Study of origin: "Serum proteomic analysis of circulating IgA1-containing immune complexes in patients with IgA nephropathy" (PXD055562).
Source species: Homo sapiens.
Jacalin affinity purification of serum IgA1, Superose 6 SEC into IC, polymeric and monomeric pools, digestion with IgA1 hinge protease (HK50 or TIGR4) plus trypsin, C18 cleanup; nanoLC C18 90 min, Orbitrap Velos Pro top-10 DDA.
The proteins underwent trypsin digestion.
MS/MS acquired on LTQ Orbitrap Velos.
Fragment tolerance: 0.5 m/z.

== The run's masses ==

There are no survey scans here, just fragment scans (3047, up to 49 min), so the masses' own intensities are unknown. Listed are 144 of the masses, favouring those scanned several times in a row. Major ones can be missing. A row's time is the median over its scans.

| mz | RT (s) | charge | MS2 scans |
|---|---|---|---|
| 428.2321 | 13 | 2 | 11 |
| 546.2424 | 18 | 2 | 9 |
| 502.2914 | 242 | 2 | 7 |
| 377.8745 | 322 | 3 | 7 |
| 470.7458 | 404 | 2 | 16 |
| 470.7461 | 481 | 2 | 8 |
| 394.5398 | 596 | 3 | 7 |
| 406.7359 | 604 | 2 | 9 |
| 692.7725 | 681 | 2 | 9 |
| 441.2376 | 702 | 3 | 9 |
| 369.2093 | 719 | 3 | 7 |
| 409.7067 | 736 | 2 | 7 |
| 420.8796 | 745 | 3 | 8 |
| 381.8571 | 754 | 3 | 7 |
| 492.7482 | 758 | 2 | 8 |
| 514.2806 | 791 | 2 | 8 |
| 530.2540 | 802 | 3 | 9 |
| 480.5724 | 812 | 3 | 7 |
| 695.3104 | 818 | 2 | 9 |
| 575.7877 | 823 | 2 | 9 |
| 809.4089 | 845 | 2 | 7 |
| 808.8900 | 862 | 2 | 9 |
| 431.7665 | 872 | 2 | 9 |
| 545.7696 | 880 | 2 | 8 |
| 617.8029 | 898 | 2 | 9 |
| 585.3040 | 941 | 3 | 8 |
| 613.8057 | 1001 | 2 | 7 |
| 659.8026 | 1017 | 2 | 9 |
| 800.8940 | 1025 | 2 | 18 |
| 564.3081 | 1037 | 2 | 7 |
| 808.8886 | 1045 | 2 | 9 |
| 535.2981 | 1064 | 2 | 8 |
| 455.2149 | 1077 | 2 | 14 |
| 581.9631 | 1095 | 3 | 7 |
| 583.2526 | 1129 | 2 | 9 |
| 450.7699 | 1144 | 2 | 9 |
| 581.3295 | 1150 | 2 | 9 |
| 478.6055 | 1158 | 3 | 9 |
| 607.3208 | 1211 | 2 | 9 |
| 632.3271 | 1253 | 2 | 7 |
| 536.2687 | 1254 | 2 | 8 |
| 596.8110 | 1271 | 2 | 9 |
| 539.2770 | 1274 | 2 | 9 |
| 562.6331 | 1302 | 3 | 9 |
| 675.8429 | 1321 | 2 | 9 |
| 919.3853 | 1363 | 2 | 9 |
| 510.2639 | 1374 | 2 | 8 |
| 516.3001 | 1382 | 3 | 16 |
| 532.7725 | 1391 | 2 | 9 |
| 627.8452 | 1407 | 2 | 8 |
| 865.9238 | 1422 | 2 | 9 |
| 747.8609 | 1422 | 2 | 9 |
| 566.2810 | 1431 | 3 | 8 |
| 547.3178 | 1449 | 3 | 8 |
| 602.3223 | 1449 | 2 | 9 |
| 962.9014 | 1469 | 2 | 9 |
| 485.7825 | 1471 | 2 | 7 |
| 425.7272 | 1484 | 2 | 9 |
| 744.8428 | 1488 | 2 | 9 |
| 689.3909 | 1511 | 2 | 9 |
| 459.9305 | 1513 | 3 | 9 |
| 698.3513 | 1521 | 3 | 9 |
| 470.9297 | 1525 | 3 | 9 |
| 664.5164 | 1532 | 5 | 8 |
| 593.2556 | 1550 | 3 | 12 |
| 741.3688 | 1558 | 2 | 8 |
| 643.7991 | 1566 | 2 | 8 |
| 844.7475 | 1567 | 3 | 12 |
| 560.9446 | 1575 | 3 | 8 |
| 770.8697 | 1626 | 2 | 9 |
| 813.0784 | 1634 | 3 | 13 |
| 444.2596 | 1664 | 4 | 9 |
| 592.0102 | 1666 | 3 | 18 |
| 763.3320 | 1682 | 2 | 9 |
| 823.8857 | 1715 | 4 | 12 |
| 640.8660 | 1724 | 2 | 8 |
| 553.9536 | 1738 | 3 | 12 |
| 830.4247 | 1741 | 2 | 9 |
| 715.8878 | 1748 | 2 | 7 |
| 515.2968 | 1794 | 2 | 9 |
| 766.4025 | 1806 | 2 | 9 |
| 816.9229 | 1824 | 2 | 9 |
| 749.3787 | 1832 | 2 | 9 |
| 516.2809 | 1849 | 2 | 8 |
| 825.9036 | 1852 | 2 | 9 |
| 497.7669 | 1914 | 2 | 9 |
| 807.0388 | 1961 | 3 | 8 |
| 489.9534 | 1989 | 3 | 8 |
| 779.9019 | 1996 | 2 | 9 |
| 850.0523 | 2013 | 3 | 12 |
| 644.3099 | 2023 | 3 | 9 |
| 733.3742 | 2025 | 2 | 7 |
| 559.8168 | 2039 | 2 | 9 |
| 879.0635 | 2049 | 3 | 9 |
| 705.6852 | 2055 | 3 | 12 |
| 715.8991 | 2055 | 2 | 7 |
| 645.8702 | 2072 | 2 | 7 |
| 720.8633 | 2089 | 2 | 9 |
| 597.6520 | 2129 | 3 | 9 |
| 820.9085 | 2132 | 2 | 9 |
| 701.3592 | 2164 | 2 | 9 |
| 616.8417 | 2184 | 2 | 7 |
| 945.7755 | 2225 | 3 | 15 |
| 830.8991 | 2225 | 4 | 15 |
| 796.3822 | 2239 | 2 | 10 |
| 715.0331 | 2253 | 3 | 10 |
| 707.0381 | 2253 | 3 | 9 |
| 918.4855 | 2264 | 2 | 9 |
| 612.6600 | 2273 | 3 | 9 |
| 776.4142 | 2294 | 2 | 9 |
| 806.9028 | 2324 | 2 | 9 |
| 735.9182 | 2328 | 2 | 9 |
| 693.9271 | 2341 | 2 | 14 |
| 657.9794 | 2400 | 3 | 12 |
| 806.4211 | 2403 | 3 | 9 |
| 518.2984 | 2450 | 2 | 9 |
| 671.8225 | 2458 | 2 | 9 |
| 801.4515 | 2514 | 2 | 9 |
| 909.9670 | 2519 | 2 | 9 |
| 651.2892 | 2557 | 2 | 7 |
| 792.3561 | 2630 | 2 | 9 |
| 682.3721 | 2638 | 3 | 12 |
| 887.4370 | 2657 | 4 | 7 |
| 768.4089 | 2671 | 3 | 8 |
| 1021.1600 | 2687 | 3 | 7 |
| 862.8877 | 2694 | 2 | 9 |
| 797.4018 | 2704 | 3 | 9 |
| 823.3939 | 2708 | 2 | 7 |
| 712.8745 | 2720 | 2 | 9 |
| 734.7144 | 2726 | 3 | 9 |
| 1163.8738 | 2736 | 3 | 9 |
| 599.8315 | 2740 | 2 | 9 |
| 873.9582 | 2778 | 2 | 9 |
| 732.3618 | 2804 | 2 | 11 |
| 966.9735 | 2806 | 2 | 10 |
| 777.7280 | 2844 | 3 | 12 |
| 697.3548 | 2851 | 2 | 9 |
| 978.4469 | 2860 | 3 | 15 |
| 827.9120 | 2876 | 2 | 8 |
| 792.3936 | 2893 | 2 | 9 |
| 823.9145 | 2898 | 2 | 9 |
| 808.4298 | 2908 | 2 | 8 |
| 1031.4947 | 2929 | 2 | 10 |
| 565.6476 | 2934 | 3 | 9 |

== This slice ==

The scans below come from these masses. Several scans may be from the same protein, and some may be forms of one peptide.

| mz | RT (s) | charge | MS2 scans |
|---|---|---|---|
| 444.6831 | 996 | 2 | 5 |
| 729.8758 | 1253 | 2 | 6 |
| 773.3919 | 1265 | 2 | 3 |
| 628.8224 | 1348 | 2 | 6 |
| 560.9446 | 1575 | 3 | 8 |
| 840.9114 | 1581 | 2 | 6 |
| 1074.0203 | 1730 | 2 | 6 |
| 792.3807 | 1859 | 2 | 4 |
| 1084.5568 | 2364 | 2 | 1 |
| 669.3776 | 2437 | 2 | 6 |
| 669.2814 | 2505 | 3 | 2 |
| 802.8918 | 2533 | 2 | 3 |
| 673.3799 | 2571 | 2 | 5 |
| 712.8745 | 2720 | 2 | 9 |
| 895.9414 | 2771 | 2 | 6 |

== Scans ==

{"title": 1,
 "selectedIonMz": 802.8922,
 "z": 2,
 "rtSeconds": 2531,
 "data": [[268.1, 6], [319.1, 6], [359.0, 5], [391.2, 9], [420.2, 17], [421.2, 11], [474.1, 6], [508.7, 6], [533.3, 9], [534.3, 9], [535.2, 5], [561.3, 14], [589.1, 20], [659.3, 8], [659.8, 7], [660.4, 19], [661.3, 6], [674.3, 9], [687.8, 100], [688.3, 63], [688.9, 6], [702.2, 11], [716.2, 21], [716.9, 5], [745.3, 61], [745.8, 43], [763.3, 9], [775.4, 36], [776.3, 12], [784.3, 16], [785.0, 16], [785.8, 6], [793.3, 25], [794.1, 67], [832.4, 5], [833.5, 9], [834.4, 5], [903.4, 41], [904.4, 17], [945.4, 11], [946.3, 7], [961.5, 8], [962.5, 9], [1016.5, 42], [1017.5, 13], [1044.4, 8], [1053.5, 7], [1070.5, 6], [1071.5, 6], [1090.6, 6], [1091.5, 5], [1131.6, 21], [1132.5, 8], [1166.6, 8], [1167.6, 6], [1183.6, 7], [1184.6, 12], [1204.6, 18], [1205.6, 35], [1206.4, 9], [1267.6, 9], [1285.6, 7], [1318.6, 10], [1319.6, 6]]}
Annotation:
391.2  y3 +LCR
561.3  y5 +AV
660.4  y6 +V
775.4  y7 +D
903.4  y8 +K
1016.5  y9 +I
508.7  y9²⁺
1131.6  y10 +D
659.3  y11²⁺ +W
687.8  y12²⁺ +G
745.3  y13²⁺ +D
474.1  b4
589.1  b5 +D
702.2  b6 +I
945.4  b8 +KD
1044.4  b9 +V
674.3  a6
794.1  parent-H2O²⁺
661.3  y6 isotope
776.3  y7 isotope
904.4  y8 isotope
946.3  b8 isotope
1017.5  y9 isotope
1132.5  y10 isotope
Proposed sequence: DDGWDIKDVAVLCR
Confidence: 0.99
Source protein: CD5 antigen-like (CD5L, O43866)

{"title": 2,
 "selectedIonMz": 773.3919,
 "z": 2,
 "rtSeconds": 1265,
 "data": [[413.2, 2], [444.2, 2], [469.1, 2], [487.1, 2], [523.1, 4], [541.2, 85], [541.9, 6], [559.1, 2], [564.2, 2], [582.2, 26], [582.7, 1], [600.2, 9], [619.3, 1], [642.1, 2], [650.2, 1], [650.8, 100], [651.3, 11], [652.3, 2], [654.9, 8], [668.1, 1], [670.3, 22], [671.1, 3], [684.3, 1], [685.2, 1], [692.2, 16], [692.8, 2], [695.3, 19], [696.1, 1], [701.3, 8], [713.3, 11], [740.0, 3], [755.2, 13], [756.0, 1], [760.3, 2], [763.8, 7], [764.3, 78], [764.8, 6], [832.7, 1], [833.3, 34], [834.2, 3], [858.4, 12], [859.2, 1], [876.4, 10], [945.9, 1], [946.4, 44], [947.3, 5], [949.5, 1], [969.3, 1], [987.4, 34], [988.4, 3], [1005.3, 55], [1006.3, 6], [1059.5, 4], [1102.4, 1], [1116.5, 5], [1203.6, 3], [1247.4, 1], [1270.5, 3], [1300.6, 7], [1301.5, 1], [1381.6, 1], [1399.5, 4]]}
Annotation:
541.2  y5
670.3  y6 +E
833.3  y7 +Y
946.4  y8 +L
1059.5  y9 +I
1116.5  y10 +G
1203.6  y11 +S
1300.6  y12 +P
650.8  y12²⁺
701.3  y13²⁺ +T
600.2  b7
713.3  b8 +L
876.4  b9 +Y
1005.3  b10 +E
1270.5  b13 +PPA
1399.5  b14 +E
523.1  y5-H2O
692.2  y13-H2O²⁺
469.1  b6-H2O
582.2  b7-H2O
695.3  b8-H2O
858.4  b9-H2O
987.4  b10-H2O
764.3  parent-H2O²⁺
671.1  y6 isotope
696.1  b8-H2O isotope
834.2  y7 isotope
859.2  b9-H2O isotope
947.3  y8 isotope
988.4  b10-H2O isotope
1006.3  b10 isotope
1301.5  y12 isotope
Proposed sequence: SGTPSGILYEPPAEK
Confidence: 0.99
Source protein: CD5 antigen-like (CD5L, O43866)

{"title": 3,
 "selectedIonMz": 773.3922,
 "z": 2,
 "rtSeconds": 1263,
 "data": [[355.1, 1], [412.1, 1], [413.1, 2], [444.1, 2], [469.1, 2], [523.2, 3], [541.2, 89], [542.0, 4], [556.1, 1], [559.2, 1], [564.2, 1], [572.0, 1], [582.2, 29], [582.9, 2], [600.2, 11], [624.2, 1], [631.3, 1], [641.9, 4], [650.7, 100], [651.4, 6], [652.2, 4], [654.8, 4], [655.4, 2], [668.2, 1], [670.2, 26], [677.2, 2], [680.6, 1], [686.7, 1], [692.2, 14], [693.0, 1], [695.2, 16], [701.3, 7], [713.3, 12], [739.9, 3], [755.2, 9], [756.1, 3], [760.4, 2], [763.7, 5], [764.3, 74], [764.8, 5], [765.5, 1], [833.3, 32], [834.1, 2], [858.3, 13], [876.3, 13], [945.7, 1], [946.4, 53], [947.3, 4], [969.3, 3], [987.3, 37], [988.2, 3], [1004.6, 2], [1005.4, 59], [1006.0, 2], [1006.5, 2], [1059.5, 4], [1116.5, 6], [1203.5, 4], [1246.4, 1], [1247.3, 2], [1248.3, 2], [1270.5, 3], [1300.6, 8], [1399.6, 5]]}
The same precursor as scan 2 and at about the same time. The peaks in common include scan 2's y7, y8, y9, y10, y11, y12, y12²⁺ and y13²⁺.
Annotation:
444.1  y4
541.2  y5 +P
670.2  y6 +E
833.3  y7 +Y
946.4  y8 +L
1059.5  y9 +I
1116.5  y10 +G
1203.5  y11 +S
1300.6  y12 +P
650.7  y12²⁺
701.3  y13²⁺ +T
600.2  b7
713.3  b8 +L
876.3  b9 +Y
1005.4  b10 +E
1270.5  b13 +PPA
1399.6  b14 +E
523.2  y5-H2O
692.2  y13-H2O²⁺
412.1  b5-H2O
469.1  b6-H2O
582.2  b7-H2O
695.2  b8-H2O
858.3  b9-H2O
987.3  b10-H2O
764.3  parent-H2O²⁺
834.1  y7 isotope
947.3  y8 isotope
988.2  b10-H2O isotope
Proposed sequence: SGTPSGILYEPPAEK
Confidence: 0.99
Source protein: CD5 antigen-like (CD5L, O43866)

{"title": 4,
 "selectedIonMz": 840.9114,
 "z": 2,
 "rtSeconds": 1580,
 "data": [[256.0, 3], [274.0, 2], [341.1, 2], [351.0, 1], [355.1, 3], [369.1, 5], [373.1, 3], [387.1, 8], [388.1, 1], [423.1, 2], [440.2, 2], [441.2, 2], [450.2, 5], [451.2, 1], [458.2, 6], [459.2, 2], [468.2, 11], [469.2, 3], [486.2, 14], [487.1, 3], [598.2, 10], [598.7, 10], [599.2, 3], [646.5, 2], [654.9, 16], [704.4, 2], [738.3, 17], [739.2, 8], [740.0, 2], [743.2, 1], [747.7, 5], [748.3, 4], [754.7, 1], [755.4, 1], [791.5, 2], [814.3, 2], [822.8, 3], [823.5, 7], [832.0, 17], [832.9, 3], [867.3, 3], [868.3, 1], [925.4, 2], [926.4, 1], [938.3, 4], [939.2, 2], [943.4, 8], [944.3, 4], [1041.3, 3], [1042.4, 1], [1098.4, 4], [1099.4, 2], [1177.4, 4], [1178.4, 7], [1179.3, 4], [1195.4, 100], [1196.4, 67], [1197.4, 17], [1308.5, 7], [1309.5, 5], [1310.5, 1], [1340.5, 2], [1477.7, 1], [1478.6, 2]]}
Annotation:
341.1  y3 +HGK
738.3  y6 +PWN
867.3  y7 +E
938.3  y8 +A
1041.3  y9 +C
1098.4  y10 +G
1195.4  y11 +P
598.2  y11²⁺
1308.5  y12 +L
654.9  y12²⁺
747.7  y14²⁺ +SV
791.5  y15²⁺ +S
373.1  b4
486.2  b5 +L
743.2  b8 +PGC
814.3  b9 +A
943.4  b10 +E
1340.5  b13 +PWN
1177.4  y11-H2O
1178.4  y11-NH3
256.0  b3-H2O
355.1  b4-H2O
468.2  b5-H2O
925.4  b10-H2O
458.2  a5
832.0  parent-H2O²⁺
487.1  b5 isotope
739.2  y6 isotope
868.3  y7 isotope
939.2  y8 isotope
944.3  b10 isotope
1042.4  y9 isotope
1099.4  y10 isotope
1179.3  y11-NH3 isotope
1196.4  y11 isotope
1309.5  y12 isotope
Proposed sequence: VSSVLPGCAEPWNHGK
Confidence: 0.99
Source protein: Immunoglobulin heavy constant alpha 1 (IGHA1, P01876)

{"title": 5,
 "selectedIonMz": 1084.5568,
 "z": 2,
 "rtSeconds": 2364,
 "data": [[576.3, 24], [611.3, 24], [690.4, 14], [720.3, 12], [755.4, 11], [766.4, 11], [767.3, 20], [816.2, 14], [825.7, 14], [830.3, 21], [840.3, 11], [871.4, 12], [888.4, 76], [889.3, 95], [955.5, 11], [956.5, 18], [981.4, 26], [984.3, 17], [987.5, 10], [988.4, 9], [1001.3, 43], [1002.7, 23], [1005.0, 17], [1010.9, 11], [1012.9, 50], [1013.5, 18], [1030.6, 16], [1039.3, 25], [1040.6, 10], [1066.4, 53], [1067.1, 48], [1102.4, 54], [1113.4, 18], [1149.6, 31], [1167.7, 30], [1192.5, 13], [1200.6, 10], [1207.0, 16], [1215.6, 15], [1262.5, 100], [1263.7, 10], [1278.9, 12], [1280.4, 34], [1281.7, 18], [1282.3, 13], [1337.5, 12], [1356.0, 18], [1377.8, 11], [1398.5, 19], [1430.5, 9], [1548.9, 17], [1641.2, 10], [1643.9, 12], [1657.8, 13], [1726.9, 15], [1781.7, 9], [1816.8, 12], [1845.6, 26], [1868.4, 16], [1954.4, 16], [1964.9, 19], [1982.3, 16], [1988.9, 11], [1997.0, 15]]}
Annotation:
720.3  y7
888.4  y9 +PA
1001.3  y10 +L
1102.4  y11 +T
1215.6  y12 +L
1066.4  b10
1167.7  b11 +T
1280.4  b12 +L
1377.8  b13 +P
1964.9  b19
871.4  y9-NH3
1262.5  b12-H2O
1430.5  y14 or b14-H2O
1263.7  b12-H2O isotope
Proposed sequence: GDLYTTSSQLTLPATQCLAGK
Confidence: 0.90
Source protein: Immunoglobulin heavy constant alpha 1 (IGHA1, P01876)

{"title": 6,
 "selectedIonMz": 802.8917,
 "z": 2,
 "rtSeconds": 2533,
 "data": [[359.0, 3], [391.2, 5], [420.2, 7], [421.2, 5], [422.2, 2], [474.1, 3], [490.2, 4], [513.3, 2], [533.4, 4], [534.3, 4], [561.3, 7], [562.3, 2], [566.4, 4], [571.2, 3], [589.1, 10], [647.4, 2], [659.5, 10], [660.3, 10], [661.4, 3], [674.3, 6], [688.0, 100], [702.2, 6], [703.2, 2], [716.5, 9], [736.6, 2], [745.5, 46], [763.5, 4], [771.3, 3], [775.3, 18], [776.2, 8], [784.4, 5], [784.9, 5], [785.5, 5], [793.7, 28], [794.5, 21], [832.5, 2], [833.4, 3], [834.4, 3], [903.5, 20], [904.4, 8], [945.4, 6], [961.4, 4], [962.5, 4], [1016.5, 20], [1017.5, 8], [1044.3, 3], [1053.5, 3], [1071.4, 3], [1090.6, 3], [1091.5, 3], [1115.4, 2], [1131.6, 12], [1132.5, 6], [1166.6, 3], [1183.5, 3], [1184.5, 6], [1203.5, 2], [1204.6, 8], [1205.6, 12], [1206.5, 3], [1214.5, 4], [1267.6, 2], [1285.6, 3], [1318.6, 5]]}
Same precursor as scan 1 and at about the same time. Shared peaks include that scan's y6, y7, y8, y9, y10, y11²⁺, y12²⁺ and y13²⁺.
Annotation:
391.2  y3 +LCR
490.2  y4 +V
561.3  y5 +A
660.3  y6 +V
775.3  y7 +D
903.5  y8 +K
1016.5  y9 +I
1131.6  y10 +D
659.5  y11²⁺ +W
688.0  y12²⁺ +G
745.5  y13²⁺ +D
474.1  b4
589.1  b5 +D
702.2  b6 +I
945.4  b8 +KD
1044.3  b9 +V
1115.4  b10 +A
1214.5  b11 +V
571.2  b5-H2O
674.3  a6
793.7  parent-H2O²⁺
562.3  y5 isotope
661.4  y6 isotope
703.2  b6 isotope
776.2  y7 isotope
904.4  y8 isotope
1017.5  y9 isotope
1132.5  y10 isotope
Proposed sequence: DDGWDIKDVAVLCR
Confidence: 0.99
Source protein: CD5 antigen-like (CD5L, O43866)

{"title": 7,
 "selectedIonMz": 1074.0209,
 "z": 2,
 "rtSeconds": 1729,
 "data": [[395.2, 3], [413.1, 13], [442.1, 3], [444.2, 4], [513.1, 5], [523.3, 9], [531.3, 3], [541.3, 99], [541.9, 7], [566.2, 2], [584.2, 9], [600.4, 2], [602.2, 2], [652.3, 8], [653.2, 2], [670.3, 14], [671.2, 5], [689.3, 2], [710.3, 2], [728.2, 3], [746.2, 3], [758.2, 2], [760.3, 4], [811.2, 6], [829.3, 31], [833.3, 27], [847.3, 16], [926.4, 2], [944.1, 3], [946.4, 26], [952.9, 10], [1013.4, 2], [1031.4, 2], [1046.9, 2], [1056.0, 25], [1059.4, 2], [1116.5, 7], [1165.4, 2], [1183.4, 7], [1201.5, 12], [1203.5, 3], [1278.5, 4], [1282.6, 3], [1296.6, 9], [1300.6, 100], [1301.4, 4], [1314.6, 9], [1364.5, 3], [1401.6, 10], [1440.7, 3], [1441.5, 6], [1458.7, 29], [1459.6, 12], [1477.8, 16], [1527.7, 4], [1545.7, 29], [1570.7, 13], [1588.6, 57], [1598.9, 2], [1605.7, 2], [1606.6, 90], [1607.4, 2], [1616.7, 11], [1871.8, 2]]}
Against scan 3, the neutral mass is about 601.26 Da heavier. Recurring here: that scan's y5, y6, y7, y8, y9, y10, y11 and y12. Shifted by that mass: that scan's b7 to 1201.5 (b14 here), b8 to 1314.6 (b15 here), b9 to 1477.8 (b16 here), b10 to 1606.6 (b17 here), b13 to 1871.8 (b20 here).
Annotation:
444.2  y4
541.3  y5 +P
670.3  y6 +E
833.3  y7 +Y
946.4  y8 +L
1059.4  y9 +I
1116.5  y10 +G
1203.5  y11 +S
1300.6  y12 +P
1401.6  y13 +T
1458.7  y14 +G
1545.7  y15 +S
1616.7  y16 +A
952.9  y20²⁺
531.3  b6
602.2  b7 +A
689.3  b8 +S
746.2  b9 +G
847.3  b10 +T
1031.4  b12 +PS
1201.5  b14 +GI
1314.6  b15 +L
1477.8  b16 +Y
1606.6  b17 +E
1871.8  b20 +PPA
652.3  y6-H2O
1282.6  y12-H2O
1440.7  y14-H2O
1527.7  y15-H2O
442.1  b5-H2O
513.1  b6-H2O
584.2  b7-H2O
728.2  b9-H2O
829.3  b10-H2O
926.4  b11-H2O
1013.4  b12-H2O
1183.4  b14-H2O
1296.6  b15-H2O
1588.6  b17-H2O
1459.6  y14 isotope
1607.4  b17 isotope
Proposed sequence: ELGCGAASGTPSGILYEPPAEK
Confidence: 0.99
Source protein: CD5 antigen-like (CD5L, O43866)

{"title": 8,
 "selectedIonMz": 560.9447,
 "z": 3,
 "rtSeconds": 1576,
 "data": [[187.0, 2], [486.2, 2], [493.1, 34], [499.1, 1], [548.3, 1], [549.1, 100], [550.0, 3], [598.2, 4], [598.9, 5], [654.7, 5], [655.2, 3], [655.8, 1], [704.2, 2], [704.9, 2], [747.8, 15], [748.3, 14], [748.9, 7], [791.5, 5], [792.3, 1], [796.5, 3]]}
The same neutral mass as scan 4, in a different charge state and at about the same time. Recurring here: scan 4's y11²⁺, y12²⁺, y14²⁺ and y15²⁺.
Annotation:
598.2  y11²⁺
654.7  y12²⁺ +L
747.8  y14²⁺ +SV
791.5  y15²⁺ +S
493.1  y14-H2O³⁺
796.5  b9-H2O
Proposed sequence: VSSVLPGCAEPWNHGK
Confidence: 0.90
Source protein: Immunoglobulin heavy constant alpha 1 (IGHA1, P01876)

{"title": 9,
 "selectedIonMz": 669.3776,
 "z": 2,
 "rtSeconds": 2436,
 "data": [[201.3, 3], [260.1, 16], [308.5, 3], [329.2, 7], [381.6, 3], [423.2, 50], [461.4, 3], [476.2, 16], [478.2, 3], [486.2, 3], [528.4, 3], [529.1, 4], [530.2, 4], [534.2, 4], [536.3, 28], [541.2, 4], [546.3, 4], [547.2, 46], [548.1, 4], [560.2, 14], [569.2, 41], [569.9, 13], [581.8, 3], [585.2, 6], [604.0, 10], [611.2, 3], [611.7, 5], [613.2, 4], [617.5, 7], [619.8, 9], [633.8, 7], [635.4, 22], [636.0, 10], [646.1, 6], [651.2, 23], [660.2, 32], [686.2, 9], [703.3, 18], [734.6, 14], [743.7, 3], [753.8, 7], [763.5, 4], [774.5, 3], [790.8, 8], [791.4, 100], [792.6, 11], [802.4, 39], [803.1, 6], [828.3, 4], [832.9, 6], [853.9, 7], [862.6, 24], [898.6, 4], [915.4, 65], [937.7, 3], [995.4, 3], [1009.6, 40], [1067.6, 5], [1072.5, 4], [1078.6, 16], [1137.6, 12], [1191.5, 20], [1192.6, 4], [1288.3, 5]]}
Annotation:
260.1  y2 +LK
423.2  y3 +Y
536.3  y4 +L
635.4  y5 +V
734.6  y6 +V
791.4  y7 +G
862.6  y8 +A
1009.6  y9 +F
1137.6  y10 +Q
569.2  y10²⁺
633.8  y11²⁺ +E
329.2  b3 +AEQ
476.2  b4 +F
547.2  b5 +A
703.3  b7 +GV
802.4  b8 +V
915.4  b9 +L
1078.6  b10 +Y
1191.5  b11 +L
617.5  y5-H2O
530.2  b5-NH3
686.2  b7-NH3
660.2  parent-H2O²⁺
548.1  b5 isotope
792.6  y7 isotope
1192.6  b11 isotope
Proposed sequence: AEQFAGVVLYLK
Confidence: 0.99
Source protein: Vitamin K-dependent protein S (PROS1, P07225)

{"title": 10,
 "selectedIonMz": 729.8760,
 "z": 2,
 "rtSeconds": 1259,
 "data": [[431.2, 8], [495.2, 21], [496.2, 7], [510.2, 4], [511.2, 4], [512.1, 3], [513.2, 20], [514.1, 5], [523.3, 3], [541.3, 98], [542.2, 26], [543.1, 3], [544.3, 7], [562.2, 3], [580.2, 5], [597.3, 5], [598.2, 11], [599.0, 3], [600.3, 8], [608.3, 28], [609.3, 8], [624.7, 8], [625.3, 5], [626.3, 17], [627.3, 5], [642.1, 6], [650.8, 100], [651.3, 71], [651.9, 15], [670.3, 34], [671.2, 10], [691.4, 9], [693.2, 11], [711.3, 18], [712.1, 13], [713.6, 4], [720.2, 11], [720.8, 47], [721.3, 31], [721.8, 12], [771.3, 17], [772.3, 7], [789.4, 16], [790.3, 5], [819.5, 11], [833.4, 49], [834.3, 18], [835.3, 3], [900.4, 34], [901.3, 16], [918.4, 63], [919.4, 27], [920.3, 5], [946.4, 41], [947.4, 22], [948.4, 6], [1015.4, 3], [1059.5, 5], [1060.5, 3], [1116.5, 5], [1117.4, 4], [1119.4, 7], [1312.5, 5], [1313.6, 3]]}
Against scan 2, this peptide measures about 87.03 Da lighter. The peaks in common include scan 2's y5, y6, y7, y8, y9, y10 and y12²⁺. Shifted by that mass: scan 2's b7 to 513.2 (b6 here), b8 to 626.3 (b7 here), b9 to 789.4 (b8 here), b10 to 918.4 (b9 here), b14 to 1312.5 (b13 here).
Annotation:
541.3  y5
670.3  y6 +E
833.4  y7 +Y
946.4  y8 +L
1059.5  y9 +I
1116.5  y10 +G
650.8  y12²⁺ +PS
513.2  b6
626.3  b7 +L
789.4  b8 +Y
918.4  b9 +E
1015.4  b10 +P
1312.5  b13 +PAE
523.3  y5-H2O
495.2  b6-H2O
608.3  b7-H2O
771.3  b8-H2O
900.4  b9-H2O
720.8  parent-H2O²⁺
514.1  b6 isotope
542.2  y5 isotope
609.3  b7-H2O isotope
627.3  b7 isotope
671.2  y6 isotope
772.3  b8-H2O isotope
790.3  b8 isotope
834.3  y7 isotope
901.3  b9-H2O isotope
919.4  b9 isotope
947.4  y8 isotope
1060.5  y9 isotope
1117.4  y10 isotope
1313.6  b13 isotope
Proposed sequence: GTPSGILYEPPAEK
Confidence: 0.99
Source protein: CD5 antigen-like (CD5L, O43866)

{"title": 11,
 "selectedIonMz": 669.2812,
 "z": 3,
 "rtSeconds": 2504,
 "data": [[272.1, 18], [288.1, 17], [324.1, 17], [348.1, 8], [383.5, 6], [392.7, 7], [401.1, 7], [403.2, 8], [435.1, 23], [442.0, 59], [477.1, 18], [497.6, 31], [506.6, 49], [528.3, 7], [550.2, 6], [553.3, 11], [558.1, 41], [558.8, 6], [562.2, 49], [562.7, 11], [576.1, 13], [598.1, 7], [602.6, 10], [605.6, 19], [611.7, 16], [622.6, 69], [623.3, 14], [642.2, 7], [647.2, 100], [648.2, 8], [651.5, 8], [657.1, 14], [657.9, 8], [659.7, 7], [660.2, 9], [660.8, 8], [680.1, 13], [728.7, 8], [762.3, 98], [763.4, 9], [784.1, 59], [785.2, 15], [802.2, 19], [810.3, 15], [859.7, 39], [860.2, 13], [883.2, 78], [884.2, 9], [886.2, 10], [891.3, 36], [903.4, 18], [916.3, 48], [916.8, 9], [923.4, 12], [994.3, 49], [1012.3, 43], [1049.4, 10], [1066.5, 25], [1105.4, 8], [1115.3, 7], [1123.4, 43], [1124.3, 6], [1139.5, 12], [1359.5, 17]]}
Annotation:
288.1  y2 +LR
403.2  y3 +D
550.2  y4 +F
647.2  y5 +P
324.1  y5²⁺
762.3  y6 +D
891.3  y7 +E
994.3  y8 +C
497.6  y8²⁺
1123.4  y9 +E
562.2  y9²⁺
611.7  y10²⁺ +V
598.1  b5
784.1  b6 +W
392.7  b6²⁺
883.2  b7 +V
442.0  b7²⁺
1012.3  b8 +E
506.6  b8²⁺
1115.3  b9 +C
558.1  b9²⁺
622.6  b10²⁺ +E
1359.5  b11 +D
680.1  b11²⁺
728.7  b12²⁺ +P
802.2  b13²⁺ +F
859.7  b14²⁺ +D
916.3  b15²⁺ +L
1105.4  y9-H2O
553.3  y9-H2O²⁺
648.2  y5 isotope
763.4  y6 isotope
785.2  b6 isotope
884.2  b7 isotope
1124.3  y9 isotope
Proposed sequence: HDEDTWVECEDPFDLR
Confidence: 0.99
Source protein: CD5 antigen-like (CD5L, O43866)

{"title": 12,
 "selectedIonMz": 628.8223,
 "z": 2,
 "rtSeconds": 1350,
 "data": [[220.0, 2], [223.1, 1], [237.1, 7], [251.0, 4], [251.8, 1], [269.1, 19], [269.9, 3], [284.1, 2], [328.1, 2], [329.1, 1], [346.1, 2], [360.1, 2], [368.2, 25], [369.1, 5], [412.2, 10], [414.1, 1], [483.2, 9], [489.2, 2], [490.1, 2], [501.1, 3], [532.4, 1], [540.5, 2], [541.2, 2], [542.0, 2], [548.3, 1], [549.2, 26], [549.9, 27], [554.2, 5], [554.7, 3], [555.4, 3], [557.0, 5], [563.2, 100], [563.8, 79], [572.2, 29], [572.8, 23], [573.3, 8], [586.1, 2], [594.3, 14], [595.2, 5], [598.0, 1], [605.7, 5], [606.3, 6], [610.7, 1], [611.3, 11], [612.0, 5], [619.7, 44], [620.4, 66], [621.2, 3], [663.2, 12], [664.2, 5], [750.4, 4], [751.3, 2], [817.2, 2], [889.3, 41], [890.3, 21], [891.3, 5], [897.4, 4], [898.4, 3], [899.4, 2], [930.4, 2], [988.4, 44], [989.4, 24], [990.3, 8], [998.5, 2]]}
Annotation:
269.1  y2 +HL
368.2  y3 +V
594.3  y5 +PE
750.4  y6 +R
897.4  y7 +F
998.5  y8 +T
360.1  b4
663.2  b6 +FR
889.3  b8 +PE
988.4  b9 +V
563.2  b10²⁺ +H
251.0  y2-H2O
619.7  parent-H2O²⁺
369.1  y3 isotope
595.2  y5 isotope
664.2  b6 isotope
751.3  y6 isotope
890.3  b8 isotope
898.4  y7 isotope
989.4  b9 isotope
Proposed sequence: SGNTFRPEVHL
Confidence: 0.99
Source protein: Immunoglobulin heavy constant alpha 1 (IGHA1, P01876) (or a close relative)

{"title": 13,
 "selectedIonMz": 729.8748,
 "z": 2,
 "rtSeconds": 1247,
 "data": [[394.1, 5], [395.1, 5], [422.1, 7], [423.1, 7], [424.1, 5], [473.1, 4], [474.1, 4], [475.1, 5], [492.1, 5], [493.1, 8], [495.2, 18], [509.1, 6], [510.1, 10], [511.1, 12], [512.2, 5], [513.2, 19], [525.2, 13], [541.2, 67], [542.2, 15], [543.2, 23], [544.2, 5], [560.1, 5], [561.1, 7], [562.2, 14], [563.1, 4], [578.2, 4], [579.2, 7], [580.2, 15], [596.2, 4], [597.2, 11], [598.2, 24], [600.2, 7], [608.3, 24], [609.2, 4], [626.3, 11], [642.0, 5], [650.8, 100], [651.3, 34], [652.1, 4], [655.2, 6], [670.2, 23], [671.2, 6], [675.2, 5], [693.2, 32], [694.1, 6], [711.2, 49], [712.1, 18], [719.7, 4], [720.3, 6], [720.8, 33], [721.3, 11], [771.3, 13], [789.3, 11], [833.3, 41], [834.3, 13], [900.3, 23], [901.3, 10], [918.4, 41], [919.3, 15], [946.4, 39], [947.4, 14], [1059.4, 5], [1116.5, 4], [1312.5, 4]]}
The same precursor as scan 10 and at about the same time. Shared peaks include that scan's b13, y5, y6, y7, y8, y9, y10 and y12²⁺.
Annotation:
541.2  y5
670.2  y6 +E
833.3  y7 +Y
946.4  y8 +L
1059.4  y9 +I
1116.5  y10 +G
650.8  y12²⁺ +PS
513.2  b6
626.3  b7 +L
789.3  b8 +Y
918.4  b9 +E
1312.5  b13
495.2  b6-H2O
608.3  b7-H2O
771.3  b8-H2O
900.3  b9-H2O
720.8  parent-H2O²⁺
542.2  y5 isotope
609.2  b7-H2O isotope
671.2  y6 isotope
834.3  y7 isotope
901.3  b9-H2O isotope
919.3  b9 isotope
947.4  y8 isotope
Proposed sequence: GTPSGILYEPPAEK
Confidence: 0.99
Source protein: CD5 antigen-like (CD5L, O43866)

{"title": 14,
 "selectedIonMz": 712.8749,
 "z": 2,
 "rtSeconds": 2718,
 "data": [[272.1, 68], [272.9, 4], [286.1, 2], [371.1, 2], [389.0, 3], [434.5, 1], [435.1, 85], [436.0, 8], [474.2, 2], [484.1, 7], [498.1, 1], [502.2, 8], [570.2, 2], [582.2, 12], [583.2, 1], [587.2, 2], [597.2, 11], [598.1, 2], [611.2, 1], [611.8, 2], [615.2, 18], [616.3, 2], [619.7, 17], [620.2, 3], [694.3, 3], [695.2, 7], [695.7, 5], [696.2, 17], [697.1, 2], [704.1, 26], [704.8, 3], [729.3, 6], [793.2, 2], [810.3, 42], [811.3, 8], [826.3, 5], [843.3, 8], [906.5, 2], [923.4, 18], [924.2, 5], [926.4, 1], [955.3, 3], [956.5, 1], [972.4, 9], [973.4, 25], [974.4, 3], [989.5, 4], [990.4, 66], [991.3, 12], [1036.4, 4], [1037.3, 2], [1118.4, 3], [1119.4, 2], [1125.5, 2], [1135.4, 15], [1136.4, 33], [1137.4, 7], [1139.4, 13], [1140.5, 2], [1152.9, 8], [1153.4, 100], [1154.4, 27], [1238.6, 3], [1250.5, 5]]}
Annotation:
272.1  y2 +PR
435.1  y3 +Y
582.2  y4 +F
696.2  y5 +N
810.3  y6 +N
923.4  y7 +L
1036.4  y8 +L
1139.4  y9 +C
1238.6  y10 +V
619.7  y10²⁺
286.1  b3 +SVV
389.0  b4 +C
502.2  b5 +L
615.2  b6 +L
729.3  b7 +N
843.3  b8 +N
990.4  b9 +F
1153.4  b10 +Y
1250.5  b11 +P
371.1  b4-H2O
484.1  b5-H2O
597.2  b6-H2O
826.3  b8-NH3
972.4  b9-H2O
973.4  b9-NH3
1135.4  b10-H2O
1136.4  b10-NH3
587.2  a6
436.0  y3 isotope
583.2  y4 isotope
598.1  b6-H2O isotope
616.3  b6 isotope
697.1  y5 isotope
811.3  y6 isotope
924.2  y7 isotope
974.4  b9-NH3 isotope
991.3  b9 isotope
1037.3  y8 isotope
1137.4  b10-NH3 isotope
1140.5  y9 isotope
1154.4  b10 isotope
Proposed sequence: SVVCLLNNFYPR
Confidence: 0.99
Source protein: Immunoglobulin kappa constant (IGKC, P01834) (or a close relative)

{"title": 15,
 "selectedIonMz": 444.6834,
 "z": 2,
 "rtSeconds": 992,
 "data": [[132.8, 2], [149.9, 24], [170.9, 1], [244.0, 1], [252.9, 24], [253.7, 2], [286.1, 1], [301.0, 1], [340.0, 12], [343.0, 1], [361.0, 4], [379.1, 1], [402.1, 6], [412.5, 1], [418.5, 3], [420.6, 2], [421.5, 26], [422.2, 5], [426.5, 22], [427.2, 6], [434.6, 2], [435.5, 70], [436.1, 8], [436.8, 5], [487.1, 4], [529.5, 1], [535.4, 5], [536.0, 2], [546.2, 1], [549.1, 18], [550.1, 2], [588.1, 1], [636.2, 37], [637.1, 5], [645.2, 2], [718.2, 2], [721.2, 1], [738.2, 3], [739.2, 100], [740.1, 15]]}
Annotation:
149.9  y1 +M
252.9  y2 +C
340.0  y3 +S
487.1  y4 +F
402.1  b4
549.1  b5 +F
636.2  b6 +S
739.2  b7 +C
435.5  parent-H2O²⁺
550.1  b5 isotope
637.1  b6 isotope
740.1  b7 isotope
Proposed sequence: KGDTFSCM
Confidence: 0.98
Source protein: Immunoglobulin heavy constant alpha 1 (IGHA1, P01876)

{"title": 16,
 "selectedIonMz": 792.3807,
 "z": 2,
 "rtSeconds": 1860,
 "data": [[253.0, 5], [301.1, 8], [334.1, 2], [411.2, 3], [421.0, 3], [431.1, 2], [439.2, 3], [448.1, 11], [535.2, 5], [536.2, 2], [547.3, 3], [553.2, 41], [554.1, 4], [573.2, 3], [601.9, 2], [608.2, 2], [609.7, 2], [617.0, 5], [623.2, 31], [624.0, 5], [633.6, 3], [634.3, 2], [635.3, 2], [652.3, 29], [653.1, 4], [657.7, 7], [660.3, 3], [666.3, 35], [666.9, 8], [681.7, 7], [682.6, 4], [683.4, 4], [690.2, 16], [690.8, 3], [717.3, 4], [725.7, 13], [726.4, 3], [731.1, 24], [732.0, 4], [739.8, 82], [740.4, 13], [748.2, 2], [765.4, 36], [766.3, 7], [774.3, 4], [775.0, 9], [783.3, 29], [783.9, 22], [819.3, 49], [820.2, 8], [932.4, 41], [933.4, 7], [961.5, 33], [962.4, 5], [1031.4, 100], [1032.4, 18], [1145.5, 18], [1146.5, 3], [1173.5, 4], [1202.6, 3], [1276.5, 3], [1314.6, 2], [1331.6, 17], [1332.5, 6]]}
Annotation:
253.0  y2 +FS
439.2  y4 +GE
553.2  y5 +N
652.3  y6 +V
765.4  y7 +L
961.5  y9 +PV
1173.5  y11 +PD
1276.5  y12 +C
411.2  b4
623.2  b6 +PD
819.3  b8 +PV
932.4  b9 +L
1031.4  b10 +V
1145.5  b11 +N
1202.6  b12 +G
1331.6  b13 +E
666.3  b13²⁺
739.8  b14²⁺ +F
421.0  y4-H2O
535.2  y5-H2O
634.3  y6-H2O
1314.6  b13-NH3
783.3  parent-H2O²⁺
554.1  y5 isotope
624.0  b6 isotope
653.1  y6 isotope
766.3  y7 isotope
820.2  b8 isotope
933.4  b9 isotope
962.4  y9 isotope
1032.4  b10 isotope
1146.5  b11 isotope
1332.5  b13 isotope
Proposed sequence: LGHCPDPVLVNGEFS
Confidence: 0.99
Source protein: C4b-binding protein beta chain (C4BPB, P20851)

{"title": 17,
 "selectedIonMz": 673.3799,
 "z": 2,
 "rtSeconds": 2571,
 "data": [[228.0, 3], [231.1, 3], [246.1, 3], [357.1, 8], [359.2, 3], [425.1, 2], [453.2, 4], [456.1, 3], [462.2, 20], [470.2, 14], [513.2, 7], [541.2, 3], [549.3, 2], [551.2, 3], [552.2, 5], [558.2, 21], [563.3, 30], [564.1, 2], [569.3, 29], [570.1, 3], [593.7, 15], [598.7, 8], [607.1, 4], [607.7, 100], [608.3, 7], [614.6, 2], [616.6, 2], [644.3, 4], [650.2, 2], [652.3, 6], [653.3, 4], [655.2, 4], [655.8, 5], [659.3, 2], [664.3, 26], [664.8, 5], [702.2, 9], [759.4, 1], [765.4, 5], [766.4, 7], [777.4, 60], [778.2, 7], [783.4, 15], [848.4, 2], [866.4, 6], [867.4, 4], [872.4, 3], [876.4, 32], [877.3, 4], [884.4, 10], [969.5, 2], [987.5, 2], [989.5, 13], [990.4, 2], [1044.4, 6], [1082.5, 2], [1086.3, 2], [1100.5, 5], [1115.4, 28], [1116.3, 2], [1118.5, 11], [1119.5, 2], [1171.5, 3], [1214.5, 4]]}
Annotation:
246.1  y2 +AR
359.2  y3 +L
462.2  y4 +C
563.3  y5 +T
777.4  y7 +TL
876.4  y8 +V
989.5  y9 +L
1118.5  y10 +E
228.0  b2 +LN
357.1  b3 +E
470.2  b4 +L
569.3  b5 +V
783.4  b7 +TL
884.4  b8 +T
987.5  b9 +C
1100.5  b10 +L
1171.5  b11 +A
659.3  y6-NH3
759.4  y7-H2O
607.7  y11-H2O²⁺
453.2  b4-NH3
551.2  b5-H2O
552.2  b5-NH3
652.3  b6-H2O
765.4  b7-H2O
766.4  b7-NH3
866.4  b8-H2O
969.5  b9-H2O
1082.5  b10-H2O
541.2  a5
664.3  parent-H2O²⁺
564.1  y5 isotope
570.1  b5 isotope
778.2  y7 isotope
877.3  y8 isotope
990.4  y9 isotope
1119.5  y10 isotope
Proposed sequence: LNELVTLTCLAR
Confidence: 0.99
Source protein: Immunoglobulin heavy constant alpha 1 (IGHA1, P01876) (or a close relative)

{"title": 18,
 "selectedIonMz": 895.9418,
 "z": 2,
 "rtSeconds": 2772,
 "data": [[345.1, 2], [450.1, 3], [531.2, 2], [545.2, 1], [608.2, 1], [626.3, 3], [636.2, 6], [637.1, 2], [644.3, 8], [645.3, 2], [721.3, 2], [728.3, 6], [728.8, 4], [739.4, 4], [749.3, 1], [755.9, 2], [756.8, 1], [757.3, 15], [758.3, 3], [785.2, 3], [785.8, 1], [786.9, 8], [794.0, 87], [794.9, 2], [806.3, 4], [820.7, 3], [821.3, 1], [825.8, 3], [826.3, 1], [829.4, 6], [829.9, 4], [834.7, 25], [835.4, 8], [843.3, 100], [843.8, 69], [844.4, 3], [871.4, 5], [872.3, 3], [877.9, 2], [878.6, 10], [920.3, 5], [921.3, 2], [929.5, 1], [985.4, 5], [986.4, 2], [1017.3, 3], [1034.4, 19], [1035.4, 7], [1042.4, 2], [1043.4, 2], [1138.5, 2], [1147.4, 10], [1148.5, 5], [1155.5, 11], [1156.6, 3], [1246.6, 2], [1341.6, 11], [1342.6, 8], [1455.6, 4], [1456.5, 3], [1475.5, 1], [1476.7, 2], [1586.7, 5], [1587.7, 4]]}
Annotation:
450.1  y4
636.2  y5 +W
749.3  y6 +L
806.3  y7 +G
920.3  y8 +N
1034.4  y9 +N
1147.4  y10 +I
644.3  b7
757.3  b8 +I
871.4  b9 +N
985.4  b10 +N
1042.4  b11 +G
1155.5  b12 +L
1341.6  b13 +W
1455.6  b14 +N
1586.7  b15 +M
1017.3  y9-NH3
626.3  b7-H2O
739.4  b8-H2O
1138.5  b12-NH3
637.1  y5 isotope
645.3  b7 isotope
758.3  b8 isotope
872.3  b9 isotope
921.3  y8 isotope
986.4  b10 isotope
1035.4  y9 isotope
1148.5  y10 isotope
1156.6  b12 isotope
1342.6  b13 isotope
1456.5  b14 isotope
1587.7  b15 isotope
Proposed sequence: ITTGGDVINNGLWNMVS
Confidence: 0.99
Source protein: Vitamin K-dependent protein S (PROS1, P07225)

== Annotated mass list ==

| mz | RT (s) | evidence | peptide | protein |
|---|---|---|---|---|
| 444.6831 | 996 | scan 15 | KGDTFSCM | IGHA1 |
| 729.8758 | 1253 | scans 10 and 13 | GTPSGILYEPPAEK | CD5L |
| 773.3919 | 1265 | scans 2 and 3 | SGTPSGILYEPPAEK | CD5L |
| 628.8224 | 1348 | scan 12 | SGNTFRPEVHL | IGHA1 (or a close relative) |
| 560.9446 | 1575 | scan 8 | VSSVLPGCAEPWNHGK | IGHA1 |
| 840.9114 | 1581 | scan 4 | VSSVLPGCAEPWNHGK | IGHA1 |
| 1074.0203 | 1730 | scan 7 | ELGCGAASGTPSGILYEPPAEK | CD5L |
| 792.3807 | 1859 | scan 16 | LGHCPDPVLVNGEFS | C4BPB |
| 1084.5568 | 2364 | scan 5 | GDLYTTSSQLTLPATQCLAGK | IGHA1 |
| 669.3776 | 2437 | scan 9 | AEQFAGVVLYLK | PROS1 |
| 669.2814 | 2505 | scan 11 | HDEDTWVECEDPFDLR | CD5L |
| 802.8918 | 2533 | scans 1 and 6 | DDGWDIKDVAVLCR | CD5L |
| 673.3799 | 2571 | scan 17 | LNELVTLTCLAR | IGHA1 (or a close relative) |
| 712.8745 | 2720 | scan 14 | SVVCLLNNFYPR | IGKC (or a close relative) |
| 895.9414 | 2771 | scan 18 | ITTGGDVINNGLWNMVS | PROS1 |

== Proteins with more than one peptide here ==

- Scans 1, 2, 3, 6, 7, 10, 11 and 13: 5 peptides of CD5 antigen-like (CD5L, O43866). These scans cover residues 50-85 and 230-245 of its 347 residues.
- Scans 4, 5, 8, 12, 15 and 17: 5 peptides of Immunoglobulin heavy constant alpha 1 (IGHA1, P01876). These scans cover residues 61-81, 185-200, 222-232, 242-253 and 307-314 of its 398 residues. 2 of the peptides could also come from a close relative.
- Scans 9 and 18: 2 peptides of Vitamin K-dependent protein S (PROS1, P07225). These scans cover residues 303-314 and 371-387 of its 676 residues.